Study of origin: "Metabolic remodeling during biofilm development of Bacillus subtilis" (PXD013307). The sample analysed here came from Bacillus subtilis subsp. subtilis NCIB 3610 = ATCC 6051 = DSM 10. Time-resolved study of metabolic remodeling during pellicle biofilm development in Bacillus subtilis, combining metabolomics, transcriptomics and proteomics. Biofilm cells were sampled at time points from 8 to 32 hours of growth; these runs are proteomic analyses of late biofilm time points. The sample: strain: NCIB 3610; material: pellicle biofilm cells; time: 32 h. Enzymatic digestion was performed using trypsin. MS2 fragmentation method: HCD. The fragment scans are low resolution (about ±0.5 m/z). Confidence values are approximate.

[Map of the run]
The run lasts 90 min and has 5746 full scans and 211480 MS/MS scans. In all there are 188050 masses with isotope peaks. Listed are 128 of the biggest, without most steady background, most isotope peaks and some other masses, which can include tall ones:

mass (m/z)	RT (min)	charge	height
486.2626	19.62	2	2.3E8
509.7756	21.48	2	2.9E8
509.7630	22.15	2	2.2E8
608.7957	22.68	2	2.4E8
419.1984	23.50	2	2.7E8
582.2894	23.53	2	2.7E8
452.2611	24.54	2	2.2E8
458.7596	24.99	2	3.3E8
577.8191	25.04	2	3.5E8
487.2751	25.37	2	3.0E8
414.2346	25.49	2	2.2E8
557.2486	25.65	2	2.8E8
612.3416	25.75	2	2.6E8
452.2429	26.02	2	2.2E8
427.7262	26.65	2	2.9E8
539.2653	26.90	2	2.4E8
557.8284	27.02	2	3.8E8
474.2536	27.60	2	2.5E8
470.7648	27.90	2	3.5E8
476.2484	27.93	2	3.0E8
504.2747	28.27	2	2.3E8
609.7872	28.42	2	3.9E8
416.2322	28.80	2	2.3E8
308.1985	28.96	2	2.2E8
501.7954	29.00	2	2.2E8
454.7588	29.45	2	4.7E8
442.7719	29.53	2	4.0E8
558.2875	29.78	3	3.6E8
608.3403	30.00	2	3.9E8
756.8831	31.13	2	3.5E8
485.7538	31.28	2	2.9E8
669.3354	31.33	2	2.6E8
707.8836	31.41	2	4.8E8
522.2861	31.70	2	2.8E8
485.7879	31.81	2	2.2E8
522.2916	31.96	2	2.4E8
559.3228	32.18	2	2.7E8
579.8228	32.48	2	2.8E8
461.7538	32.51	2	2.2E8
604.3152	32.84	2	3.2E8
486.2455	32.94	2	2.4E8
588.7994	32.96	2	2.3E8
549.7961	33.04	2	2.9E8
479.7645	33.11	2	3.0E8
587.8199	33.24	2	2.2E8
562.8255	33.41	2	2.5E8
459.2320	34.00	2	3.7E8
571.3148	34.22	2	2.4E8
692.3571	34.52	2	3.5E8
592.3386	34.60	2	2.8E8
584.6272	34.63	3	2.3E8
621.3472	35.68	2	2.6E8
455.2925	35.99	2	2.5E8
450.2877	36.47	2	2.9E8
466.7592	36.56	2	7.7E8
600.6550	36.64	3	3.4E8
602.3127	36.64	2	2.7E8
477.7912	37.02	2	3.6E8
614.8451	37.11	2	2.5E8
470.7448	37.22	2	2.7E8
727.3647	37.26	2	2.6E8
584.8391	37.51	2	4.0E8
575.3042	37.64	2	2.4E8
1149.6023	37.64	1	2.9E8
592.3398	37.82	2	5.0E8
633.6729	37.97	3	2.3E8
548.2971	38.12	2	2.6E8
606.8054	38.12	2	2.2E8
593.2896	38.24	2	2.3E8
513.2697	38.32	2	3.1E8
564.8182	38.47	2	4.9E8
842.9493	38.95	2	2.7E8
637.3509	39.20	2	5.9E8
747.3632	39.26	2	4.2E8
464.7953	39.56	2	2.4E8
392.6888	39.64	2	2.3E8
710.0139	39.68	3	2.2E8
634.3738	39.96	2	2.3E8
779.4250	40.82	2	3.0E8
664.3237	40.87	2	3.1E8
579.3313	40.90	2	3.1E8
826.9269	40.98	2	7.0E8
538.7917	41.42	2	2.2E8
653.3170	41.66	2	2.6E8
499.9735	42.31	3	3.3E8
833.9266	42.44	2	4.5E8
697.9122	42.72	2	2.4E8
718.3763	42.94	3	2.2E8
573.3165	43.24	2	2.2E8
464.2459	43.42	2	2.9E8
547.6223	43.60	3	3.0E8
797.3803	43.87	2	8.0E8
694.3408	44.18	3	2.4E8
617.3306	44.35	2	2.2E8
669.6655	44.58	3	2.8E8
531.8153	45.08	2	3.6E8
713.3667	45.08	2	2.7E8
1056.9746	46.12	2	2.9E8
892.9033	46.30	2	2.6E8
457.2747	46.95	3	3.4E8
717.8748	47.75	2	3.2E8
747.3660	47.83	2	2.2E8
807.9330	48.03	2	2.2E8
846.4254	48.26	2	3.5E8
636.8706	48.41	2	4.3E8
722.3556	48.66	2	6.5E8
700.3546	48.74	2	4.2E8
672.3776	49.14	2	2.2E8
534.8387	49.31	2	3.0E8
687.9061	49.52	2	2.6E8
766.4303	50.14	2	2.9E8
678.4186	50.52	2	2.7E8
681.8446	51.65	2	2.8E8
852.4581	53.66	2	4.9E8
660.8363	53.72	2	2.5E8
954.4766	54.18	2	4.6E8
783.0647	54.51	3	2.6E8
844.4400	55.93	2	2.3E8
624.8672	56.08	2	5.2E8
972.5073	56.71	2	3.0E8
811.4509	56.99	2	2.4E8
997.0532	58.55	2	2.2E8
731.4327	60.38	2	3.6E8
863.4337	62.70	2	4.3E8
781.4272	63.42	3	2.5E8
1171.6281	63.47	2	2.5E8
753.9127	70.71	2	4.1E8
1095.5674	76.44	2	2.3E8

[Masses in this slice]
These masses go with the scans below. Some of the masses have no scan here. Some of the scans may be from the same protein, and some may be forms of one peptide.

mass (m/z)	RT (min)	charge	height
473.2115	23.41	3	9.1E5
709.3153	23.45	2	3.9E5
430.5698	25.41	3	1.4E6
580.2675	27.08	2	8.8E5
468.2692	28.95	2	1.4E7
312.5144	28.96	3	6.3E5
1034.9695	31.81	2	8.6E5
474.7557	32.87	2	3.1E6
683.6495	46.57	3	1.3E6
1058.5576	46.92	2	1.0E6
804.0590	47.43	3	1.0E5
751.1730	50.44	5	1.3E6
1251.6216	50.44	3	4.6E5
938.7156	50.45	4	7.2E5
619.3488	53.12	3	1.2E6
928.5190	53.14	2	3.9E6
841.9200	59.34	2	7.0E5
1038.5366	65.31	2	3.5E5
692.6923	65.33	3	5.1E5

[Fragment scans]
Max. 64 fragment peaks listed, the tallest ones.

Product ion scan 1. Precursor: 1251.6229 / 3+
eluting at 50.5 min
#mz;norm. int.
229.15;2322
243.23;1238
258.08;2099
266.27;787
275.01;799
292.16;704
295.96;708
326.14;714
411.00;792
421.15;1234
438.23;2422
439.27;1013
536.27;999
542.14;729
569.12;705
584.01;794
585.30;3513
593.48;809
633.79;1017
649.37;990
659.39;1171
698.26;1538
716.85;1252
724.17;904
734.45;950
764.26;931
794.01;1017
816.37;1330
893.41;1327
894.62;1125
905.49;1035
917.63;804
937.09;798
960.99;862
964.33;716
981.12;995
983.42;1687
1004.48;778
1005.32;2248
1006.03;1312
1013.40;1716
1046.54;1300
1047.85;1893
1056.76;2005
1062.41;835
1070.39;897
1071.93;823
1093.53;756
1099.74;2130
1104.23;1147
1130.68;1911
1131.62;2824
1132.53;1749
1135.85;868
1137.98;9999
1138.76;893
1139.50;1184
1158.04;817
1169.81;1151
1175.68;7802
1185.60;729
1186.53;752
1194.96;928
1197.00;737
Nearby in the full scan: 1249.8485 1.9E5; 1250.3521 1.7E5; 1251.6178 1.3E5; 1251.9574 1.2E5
ID: IDIPSEHTSLHDSLIEMGFHKDDEPPILFYQK at M+1, probability 98%
Fragment ions: 229.15 is b2, 421.15 is b4-18 or y3-17, 438.23 is y3, 585.30 is y4, 698.26 is y5, 716.85 is b13^2+, 893.41 is b8, 917.63 is y15^2+, 1093.53 is b10, 1104.23 is y18^2+, 1130.68 is b20^2+, 1137.98 is y29^3+, 1175.68 is y30^3+, 1185.60 is b21-18^2+

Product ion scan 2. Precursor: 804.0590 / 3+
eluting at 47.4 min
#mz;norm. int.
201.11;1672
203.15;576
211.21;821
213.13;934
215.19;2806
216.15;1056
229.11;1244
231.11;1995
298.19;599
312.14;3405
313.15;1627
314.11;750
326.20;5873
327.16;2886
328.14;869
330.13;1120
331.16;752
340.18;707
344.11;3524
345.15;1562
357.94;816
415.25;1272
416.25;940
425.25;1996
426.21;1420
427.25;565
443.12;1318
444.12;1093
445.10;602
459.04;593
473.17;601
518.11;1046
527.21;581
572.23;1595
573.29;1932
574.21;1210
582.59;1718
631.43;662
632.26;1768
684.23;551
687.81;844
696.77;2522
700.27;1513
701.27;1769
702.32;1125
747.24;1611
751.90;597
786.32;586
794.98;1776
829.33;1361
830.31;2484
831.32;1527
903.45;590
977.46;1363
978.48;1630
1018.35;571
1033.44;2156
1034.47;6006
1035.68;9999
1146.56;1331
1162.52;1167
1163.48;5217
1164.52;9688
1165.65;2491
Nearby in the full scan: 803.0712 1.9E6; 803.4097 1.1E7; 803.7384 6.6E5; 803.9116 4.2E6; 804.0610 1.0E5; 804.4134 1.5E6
ID: MVNAC(cam)ITQTDENTAIRLC(cam)ATK, probability 70%
Fragment ions: 203.15 is a2, 213.13 is b2-18, 231.11 is b2, 632.26 is b11^2+, 696.77 is y12^2+, 747.24 is y13^2+, 1033.44 is y9 or y18^2+

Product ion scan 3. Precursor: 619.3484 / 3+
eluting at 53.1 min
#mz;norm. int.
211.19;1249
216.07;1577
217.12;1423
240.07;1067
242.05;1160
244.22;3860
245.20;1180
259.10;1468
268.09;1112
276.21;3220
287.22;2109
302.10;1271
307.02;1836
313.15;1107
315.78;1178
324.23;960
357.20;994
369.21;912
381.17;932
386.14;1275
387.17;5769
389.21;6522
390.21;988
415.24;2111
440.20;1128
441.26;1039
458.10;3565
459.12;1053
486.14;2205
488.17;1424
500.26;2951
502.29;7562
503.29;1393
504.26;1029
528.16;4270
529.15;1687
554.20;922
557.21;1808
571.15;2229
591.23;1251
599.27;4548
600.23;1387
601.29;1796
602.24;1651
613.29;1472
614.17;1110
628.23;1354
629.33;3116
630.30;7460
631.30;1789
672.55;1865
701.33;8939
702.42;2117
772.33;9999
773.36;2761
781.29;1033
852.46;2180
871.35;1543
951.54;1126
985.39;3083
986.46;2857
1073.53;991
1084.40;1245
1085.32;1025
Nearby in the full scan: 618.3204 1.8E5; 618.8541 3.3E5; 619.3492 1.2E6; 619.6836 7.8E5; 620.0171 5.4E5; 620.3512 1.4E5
ID: FGPIIAPSSDVAAQIITR, probability 99%
Fragment ions: 276.21 is y2, 302.10 is b3, 315.78 is y5^2+, 387.17 is a4 or y7^2+, 389.21 is y3, 390.21 is y3 iso1, 415.24 is b4, 500.26 is a5, 502.29 is y4, 503.29 is y4 iso1, 528.16 is b5, 529.15 is b5 iso1, 599.27 is b6, 600.23 is b6 iso1, 629.33 is y12^2+, 630.30 is y5, 631.30 is y5 iso1, 701.33 is y6, 702.42 is y6 iso1, 772.33 is y7, 773.36 is y7 iso1, 871.35 is y8, 985.39 is b10, 1073.53 is y10, 1084.40 is b11, 1085.32 is b11 iso1

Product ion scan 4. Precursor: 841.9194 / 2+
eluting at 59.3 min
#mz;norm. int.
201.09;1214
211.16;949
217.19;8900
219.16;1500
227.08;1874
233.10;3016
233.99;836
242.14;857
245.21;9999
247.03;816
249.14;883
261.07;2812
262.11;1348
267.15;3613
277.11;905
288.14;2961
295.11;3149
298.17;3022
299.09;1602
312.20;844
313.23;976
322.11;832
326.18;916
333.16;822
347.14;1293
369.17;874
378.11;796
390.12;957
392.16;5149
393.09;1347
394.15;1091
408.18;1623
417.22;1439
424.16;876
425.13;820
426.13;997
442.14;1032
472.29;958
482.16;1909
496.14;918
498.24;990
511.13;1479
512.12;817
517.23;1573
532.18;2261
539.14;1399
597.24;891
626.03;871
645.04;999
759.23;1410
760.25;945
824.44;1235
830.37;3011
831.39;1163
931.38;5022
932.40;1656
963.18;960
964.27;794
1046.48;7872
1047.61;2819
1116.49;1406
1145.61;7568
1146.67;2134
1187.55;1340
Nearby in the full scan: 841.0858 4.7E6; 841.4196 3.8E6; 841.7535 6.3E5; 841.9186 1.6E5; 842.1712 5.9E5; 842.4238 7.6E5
ID: no reliable match

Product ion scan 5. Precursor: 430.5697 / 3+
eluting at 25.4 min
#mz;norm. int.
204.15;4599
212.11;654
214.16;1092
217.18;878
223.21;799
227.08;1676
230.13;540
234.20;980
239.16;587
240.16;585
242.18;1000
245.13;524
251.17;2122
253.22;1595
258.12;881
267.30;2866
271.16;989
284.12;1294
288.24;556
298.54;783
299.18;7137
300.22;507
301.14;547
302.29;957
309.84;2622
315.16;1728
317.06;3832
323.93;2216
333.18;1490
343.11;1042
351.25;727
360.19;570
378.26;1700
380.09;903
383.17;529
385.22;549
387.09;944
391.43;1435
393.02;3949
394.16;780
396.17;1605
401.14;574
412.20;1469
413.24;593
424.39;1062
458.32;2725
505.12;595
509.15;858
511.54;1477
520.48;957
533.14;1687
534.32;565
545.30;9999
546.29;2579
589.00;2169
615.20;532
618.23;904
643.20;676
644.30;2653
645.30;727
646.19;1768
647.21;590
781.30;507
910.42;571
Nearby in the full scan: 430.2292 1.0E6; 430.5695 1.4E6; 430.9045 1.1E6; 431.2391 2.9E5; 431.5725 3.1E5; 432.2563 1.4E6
ID: LHEEHVSGLLR, probability 99%
Fragment ions: 223.21 is a2, 251.17 is b2, 271.16 is y2-17, 288.24 is y2, 323.93 is b5^2+, 380.09 is b3, 391.43 is y7^2+, 393.02 is y10^3+, 401.14 is y3, 458.32 is y4, 509.15 is b4, 520.48 is y9^2+, 545.30 is y5, 546.29 is y5 iso1, 589.00 is y10^2+, 644.30 is y6, 645.30 is y6 iso1, 646.19 is b5, 647.21 is b5 iso1, 781.30 is y7, 910.42 is y8

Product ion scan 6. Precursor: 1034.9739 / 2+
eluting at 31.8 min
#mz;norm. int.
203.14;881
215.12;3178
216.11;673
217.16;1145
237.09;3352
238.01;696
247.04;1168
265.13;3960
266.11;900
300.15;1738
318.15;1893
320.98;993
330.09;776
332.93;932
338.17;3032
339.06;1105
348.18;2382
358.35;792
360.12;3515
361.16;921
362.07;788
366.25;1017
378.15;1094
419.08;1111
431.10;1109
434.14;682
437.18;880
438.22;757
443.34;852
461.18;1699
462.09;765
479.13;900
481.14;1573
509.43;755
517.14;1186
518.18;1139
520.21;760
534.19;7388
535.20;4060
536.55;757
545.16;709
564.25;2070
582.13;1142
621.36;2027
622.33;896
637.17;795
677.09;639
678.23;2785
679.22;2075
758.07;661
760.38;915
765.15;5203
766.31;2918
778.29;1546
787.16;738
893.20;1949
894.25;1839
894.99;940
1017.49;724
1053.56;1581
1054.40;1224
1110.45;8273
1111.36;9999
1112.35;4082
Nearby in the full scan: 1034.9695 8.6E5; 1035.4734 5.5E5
ID: LTYTTDTYGC(cam)QSGSPVYR, probability 99%
Fragment ions: 215.12 is b2, 338.17 is y2, 360.12 is b3-18, 361.16 is b3-18 iso1, 378.15 is b3, 419.08 is y3-18, 437.18 is y3, 461.18 is b4-18, 479.13 is b4, 517.14 is y4-17, 534.19 is y4, 621.36 is y5, 622.33 is y5 iso1, 637.17 is y11^2+, 677.09 is b6-18, 678.23 is y6, 765.15 is y7, 766.31 is y7 iso1, 778.29 is b7-18, 893.20 is y8, 1053.56 is y9, 1054.40 is y9 iso1, 1110.45 is y10

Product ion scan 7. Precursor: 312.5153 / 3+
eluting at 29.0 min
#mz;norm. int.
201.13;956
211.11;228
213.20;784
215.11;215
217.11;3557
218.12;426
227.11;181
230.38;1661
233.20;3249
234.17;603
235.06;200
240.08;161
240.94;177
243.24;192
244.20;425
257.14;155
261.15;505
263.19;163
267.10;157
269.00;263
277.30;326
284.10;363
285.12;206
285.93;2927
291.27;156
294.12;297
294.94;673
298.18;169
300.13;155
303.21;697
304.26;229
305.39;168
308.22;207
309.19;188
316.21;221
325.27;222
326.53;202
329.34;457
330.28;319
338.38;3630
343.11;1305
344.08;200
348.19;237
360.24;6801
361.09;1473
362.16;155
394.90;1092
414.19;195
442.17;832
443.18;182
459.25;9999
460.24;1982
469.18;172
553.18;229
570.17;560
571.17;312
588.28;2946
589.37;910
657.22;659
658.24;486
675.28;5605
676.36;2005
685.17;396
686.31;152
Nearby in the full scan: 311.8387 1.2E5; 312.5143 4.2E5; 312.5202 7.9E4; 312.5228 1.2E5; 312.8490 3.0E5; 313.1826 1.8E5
ID: M(ox)LSEKALK, probability 90%
Fragment ions: 230.38 is y4^2+ or b4-18^2+, 233.20 is a2, 261.15 is b2, 303.21 is b5^2+, 338.38 is y6^2+, 348.19 is b3, 394.90 is y7^2+, 442.17 is y4-17, 443.18 is y4-17 iso1, 459.25 is y4, 460.24 is y4 iso1, 588.28 is y5, 589.37 is y5 iso1, 675.28 is y6

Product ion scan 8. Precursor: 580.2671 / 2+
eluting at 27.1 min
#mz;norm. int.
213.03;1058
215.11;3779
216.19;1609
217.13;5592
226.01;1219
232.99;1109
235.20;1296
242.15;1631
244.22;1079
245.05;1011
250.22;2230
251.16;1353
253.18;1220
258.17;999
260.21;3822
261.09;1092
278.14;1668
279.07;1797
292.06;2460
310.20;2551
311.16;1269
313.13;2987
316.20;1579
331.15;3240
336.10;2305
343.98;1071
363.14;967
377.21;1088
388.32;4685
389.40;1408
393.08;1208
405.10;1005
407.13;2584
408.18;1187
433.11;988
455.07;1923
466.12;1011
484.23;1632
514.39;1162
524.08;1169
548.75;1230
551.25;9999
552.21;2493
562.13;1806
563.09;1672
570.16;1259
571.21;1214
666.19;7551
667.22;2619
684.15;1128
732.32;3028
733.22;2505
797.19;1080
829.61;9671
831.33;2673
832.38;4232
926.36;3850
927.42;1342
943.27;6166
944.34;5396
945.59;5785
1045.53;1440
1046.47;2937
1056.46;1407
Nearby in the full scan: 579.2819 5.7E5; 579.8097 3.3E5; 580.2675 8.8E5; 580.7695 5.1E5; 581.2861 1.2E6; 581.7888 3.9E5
ID: DTNYDYGAIK, probability 99%
Fragment ions: 217.13 is b2, 242.15 is y2-18, 260.21 is y2, 313.13 is b3-18, 331.15 is b3 or y3, 388.32 is y4, 389.40 is y4 iso1, 466.12 is a4, 551.25 is y5, 552.21 is y5 iso1, 666.19 is y6, 667.22 is y6 iso1, 829.61 is y7, 943.27 is y8

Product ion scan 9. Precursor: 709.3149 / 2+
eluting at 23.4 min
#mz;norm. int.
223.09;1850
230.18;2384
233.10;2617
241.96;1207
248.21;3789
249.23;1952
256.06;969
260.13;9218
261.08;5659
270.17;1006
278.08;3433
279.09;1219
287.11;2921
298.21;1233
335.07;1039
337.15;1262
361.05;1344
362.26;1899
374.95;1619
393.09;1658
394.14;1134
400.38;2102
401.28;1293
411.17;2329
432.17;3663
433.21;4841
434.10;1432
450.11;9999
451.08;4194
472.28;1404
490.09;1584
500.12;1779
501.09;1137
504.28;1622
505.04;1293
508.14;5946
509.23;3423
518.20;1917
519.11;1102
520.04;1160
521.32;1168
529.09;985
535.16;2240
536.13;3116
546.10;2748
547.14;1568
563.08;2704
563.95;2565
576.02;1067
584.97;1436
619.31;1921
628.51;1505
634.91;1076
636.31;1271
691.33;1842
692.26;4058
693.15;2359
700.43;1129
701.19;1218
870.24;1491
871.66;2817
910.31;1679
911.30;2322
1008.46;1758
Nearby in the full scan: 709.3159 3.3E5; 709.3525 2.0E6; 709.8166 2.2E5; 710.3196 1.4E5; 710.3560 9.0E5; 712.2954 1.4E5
ID: YSC(cam)HSFQPYTK, probability 99%
Fragment ions: 223.09 is a2, 230.18 is y2-18, 233.10 is b2-18, 248.21 is y2, 393.09 is b3-18, 411.17 is b3 or y3, 504.28 is y8^2+ or b8^2+, 508.14 is y4, 636.31 is y5, 700.43 is precursor-18^2+, 870.24 is y7, 910.31 is b7

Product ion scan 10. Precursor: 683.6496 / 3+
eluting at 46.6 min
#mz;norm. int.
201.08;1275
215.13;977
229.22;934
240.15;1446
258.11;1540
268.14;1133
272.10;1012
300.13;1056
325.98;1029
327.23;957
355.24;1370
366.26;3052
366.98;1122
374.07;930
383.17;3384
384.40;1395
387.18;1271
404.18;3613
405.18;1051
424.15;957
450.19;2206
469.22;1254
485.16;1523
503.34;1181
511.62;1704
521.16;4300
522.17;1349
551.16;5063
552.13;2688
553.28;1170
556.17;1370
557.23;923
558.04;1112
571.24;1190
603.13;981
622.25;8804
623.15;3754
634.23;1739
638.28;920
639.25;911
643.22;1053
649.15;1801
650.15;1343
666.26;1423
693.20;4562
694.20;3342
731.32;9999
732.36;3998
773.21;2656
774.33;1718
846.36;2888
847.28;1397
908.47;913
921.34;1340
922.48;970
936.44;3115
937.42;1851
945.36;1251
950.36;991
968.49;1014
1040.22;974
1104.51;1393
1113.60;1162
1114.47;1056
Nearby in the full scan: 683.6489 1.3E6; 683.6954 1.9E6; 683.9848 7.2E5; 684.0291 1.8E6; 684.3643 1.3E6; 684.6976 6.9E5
ID: EQDFHDLTAADLAAFGGDR, probability 90%
Fragment ions: 258.11 is b2, 272.10 is y2-18, 404.18 is y4, 405.18 is y4 iso1, 551.16 is y5, 622.25 is y6, 623.15 is y6 iso1, 693.20 is y7, 921.34 is y9, 922.48 is y9 iso1

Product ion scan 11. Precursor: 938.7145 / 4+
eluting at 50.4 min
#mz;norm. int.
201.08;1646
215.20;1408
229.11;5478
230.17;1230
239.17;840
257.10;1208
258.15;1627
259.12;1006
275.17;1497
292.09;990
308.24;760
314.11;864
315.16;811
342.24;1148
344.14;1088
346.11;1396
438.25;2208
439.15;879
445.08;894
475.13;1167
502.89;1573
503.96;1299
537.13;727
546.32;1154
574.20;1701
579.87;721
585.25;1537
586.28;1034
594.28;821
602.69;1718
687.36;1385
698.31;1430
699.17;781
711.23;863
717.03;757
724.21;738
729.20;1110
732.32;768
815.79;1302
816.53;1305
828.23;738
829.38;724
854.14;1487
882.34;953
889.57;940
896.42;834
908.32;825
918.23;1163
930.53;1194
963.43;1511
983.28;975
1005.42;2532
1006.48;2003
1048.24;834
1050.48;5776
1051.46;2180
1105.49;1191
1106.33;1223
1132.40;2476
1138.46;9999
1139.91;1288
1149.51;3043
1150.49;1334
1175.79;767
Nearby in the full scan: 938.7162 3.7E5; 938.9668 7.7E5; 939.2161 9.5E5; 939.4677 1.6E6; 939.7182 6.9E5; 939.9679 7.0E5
ID: IDIPSEHTSLHDSLIEMGFHKDDEPPILFYQK, probability 90%
Fragment ions: 201.08 is a2, 229.11 is b2, 257.10 is y2-18, 258.15 is y2-17, 275.17 is y2, 314.11 is a3, 342.24 is b3, 438.25 is y3, 585.25 is y4, 698.31 is y5, 699.17 is y5 iso1, 717.03 is b13^2+, 983.28 is y16^2+, 1005.42 is y8, 1006.48 is y8 iso1, 1105.49 is y28^3+ or b29^3+

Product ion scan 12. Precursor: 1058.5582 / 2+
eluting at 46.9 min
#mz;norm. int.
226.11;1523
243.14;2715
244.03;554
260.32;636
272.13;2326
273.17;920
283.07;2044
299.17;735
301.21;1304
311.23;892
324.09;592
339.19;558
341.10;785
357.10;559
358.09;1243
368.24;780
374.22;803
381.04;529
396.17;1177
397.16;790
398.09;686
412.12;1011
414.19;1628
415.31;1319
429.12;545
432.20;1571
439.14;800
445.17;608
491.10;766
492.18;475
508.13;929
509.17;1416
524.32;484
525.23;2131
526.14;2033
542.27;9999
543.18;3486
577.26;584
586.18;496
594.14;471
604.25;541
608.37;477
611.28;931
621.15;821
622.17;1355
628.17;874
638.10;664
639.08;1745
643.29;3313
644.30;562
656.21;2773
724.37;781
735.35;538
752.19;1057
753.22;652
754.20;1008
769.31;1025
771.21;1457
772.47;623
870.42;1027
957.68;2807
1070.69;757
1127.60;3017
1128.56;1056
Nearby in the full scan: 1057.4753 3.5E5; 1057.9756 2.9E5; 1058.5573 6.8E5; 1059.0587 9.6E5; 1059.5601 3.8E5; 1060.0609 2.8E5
ID: NQDGQLIGYGLSVQTPANLK, probability 99%
Fragment ions: 226.11 is b2-17, 243.14 is b2 or y2-17, 341.10 is b3-17, 357.10 is y3-17, 358.09 is b3, 374.22 is y3, 445.17 is y4, 524.32 is y5-18, 525.23 is y5-17 or b5-18, 542.27 is y5, 628.17 is a6, 643.29 is y6, 644.30 is y6 iso1, 656.21 is b6, 769.31 is b7, 870.42 is y8, 1070.69 is y10, 1127.60 is y11, 1128.56 is y11 iso1

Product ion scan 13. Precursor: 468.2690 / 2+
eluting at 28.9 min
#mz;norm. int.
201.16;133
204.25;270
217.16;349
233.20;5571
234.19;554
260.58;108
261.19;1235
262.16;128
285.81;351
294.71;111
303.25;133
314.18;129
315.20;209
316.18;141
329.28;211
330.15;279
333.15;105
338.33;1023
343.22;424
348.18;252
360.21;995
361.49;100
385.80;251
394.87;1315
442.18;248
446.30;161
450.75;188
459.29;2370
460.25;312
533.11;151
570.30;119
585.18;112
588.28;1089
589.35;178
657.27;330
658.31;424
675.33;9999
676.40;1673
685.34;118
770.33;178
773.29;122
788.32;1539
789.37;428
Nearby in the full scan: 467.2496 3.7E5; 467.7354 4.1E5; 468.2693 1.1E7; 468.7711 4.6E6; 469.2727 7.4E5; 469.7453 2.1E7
The same neutral mass as scan 7, in a different charge state and at about the same time. Recurring here: scan 7's b2, b3, y5, y6, y6^2+ and y7^2+.
ID: M(ox)LSEKALK, probability 90%
Fragment ions: 233.20 is a2, 261.19 is b2, 330.15 is b3-18, 338.33 is y6^2+, 348.18 is b3, 394.87 is y7^2+, 442.18 is y4-17, 588.28 is y5, 589.35 is y5 iso1, 657.27 is y6-18, 675.33 is y6, 788.32 is y7

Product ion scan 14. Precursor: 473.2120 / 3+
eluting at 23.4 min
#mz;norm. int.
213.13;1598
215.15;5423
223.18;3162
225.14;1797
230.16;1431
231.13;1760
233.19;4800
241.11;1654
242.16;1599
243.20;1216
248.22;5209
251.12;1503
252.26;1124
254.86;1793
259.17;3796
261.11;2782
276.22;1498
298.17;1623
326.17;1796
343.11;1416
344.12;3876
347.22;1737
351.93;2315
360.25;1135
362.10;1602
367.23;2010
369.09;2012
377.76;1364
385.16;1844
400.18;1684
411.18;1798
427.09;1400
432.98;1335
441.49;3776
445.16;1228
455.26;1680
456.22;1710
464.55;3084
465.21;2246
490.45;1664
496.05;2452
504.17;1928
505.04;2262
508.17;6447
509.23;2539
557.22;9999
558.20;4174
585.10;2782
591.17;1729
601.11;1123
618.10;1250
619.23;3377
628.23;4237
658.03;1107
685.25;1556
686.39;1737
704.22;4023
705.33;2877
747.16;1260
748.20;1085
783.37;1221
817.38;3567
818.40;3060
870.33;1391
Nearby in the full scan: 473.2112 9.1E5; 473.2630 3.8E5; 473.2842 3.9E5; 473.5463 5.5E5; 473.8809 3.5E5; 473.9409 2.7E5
Same neutral mass as scan 9, in a different charge state and at about the same time. Shared peaks include that scan's y2, y4 and y7.
ID: YSC(cam)HSFQPYTK, probability 99%
Fragment ions: 223.18 is a2, 230.16 is y2-18, 231.13 is y2-17, 248.22 is y2, 251.12 is b2, 411.18 is y3 or b3, 504.17 is b8^2+ or y8^2+, 508.17 is y4, 509.23 is y4 iso1, 628.23 is y10^2+, 783.37 is y6, 870.33 is y7

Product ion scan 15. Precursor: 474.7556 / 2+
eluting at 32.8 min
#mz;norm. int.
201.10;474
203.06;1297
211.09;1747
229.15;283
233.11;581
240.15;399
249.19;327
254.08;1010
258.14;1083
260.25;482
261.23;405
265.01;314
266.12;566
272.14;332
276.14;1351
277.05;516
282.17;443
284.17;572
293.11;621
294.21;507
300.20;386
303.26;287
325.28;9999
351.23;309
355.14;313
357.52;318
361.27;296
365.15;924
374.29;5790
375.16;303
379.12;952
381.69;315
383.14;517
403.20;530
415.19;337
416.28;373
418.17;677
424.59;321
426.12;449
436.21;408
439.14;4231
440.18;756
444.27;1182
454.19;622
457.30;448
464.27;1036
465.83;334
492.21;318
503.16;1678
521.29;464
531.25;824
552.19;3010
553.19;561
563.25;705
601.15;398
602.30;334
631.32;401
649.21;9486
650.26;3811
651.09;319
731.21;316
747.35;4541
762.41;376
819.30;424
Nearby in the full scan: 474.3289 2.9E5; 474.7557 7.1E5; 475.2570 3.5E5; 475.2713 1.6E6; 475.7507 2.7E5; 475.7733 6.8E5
ID: EGLPLYEK, probability 99%
Fragment ions: 258.14 is y2-18, 272.14 is a3, 276.14 is y2, 282.17 is b3-18, 300.20 is b3, 325.28 is y5^2+, 379.12 is b4-18, 439.14 is y3, 440.18 is y3 iso1, 492.21 is b5-18, 552.19 is y4, 553.19 is y4 iso1, 631.32 is y5-18, 649.21 is y5, 650.26 is y5 iso1, 762.41 is y6, 819.30 is y7

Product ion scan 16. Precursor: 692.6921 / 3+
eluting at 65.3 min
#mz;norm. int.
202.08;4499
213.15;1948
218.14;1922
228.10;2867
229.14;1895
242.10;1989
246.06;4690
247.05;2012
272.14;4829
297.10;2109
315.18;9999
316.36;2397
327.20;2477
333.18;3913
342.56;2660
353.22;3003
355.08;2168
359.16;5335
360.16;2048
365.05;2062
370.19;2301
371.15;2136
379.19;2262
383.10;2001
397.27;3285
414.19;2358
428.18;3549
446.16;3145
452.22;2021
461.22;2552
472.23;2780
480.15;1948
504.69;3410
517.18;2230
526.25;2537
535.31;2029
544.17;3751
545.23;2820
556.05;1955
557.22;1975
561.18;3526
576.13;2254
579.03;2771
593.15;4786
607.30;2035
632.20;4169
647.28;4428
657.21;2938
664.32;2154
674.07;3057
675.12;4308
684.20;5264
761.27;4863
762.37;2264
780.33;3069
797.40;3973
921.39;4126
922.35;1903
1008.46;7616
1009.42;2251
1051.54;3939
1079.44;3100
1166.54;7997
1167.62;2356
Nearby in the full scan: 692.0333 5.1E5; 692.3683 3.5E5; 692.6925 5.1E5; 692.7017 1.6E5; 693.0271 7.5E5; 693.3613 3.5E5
ID: SNLLQQLISASC(cam)EC(cam)IIAR, probability 99%
Fragment ions: 202.08 is b2, 228.10 is y2-18, 246.06 is y2, 297.10 is b3-18, 315.18 is b3, 359.16 is y3, 428.18 is b4, 461.22 is y7^2+, 472.23 is y4, 504.69 is y8^2+, 556.05 is b5, 632.20 is y5, 684.20 is b6, 761.27 is y6, 762.37 is y6 iso1, 797.40 is b7, 921.39 is y7, 922.35 is y7 iso1, 1008.46 is y8, 1009.42 is y8 iso1, 1079.44 is y9, 1166.54 is y10, 1167.62 is y10 iso1

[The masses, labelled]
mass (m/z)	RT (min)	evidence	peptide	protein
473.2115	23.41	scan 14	YSC(cam)HSFQPYTK	yitH
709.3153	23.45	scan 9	YSC(cam)HSFQPYTK	yitH
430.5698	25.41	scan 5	LHEEHVSGLLR	yitH
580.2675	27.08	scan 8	DTNYDYGAIK	mpr
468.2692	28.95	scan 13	M(ox)LSEKALK	Cytosine-specific methyltransferase (A0AAX3RF66)
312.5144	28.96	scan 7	M(ox)LSEKALK	Cytosine-specific methyltransferase (A0AAX3RF66)
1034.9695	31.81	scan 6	LTYTTDTYGC(cam)QSGSPVYR	mpr
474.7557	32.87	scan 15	EGLPLYEK	yitH
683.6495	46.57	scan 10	EQDFHDLTAADLAAFGGDR	yitH
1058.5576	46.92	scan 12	NQDGQLIGYGLSVQTPANLK	yitH
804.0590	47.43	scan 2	MVNAC(cam)ITQTDENTAIRLC(cam)ATK (uncertain)	yitH, if the peptide is right
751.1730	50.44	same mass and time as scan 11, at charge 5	IDIPSEHTSLHDSLIEMGFHKDDEPPILFYQK	yitH
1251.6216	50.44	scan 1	IDIPSEHTSLHDSLIEMGFHKDDEPPILFYQK at M+1	yitH
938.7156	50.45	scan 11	IDIPSEHTSLHDSLIEMGFHKDDEPPILFYQK	yitH
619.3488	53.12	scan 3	FGPIIAPSSDVAAQIITR	yitH
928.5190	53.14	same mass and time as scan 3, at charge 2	FGPIIAPSSDVAAQIITR	yitH
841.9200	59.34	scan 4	unlabelled	-
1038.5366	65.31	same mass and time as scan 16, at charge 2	SNLLQQLISASC(cam)EC(cam)IIAR	yitH
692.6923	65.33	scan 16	SNLLQQLISASC(cam)EC(cam)IIAR	yitH

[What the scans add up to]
- Scans 1, 3, 5, 9, 10, 11, 12, 14, 15 and 16: 8 peptides of Uncharacterized N-acetyltransferase YitH (yitH, O06743). These scans cover residues 10-20, 108-115, 127-137, 148-222 and 233-264 of its 282 residues. Scan 2 may belong here too.
- Scans 6 and 8: 2 peptides of Extracellular metalloprotease (mpr, P39790). These scans cover residues 191-200 and 256-273 of its 313 residues.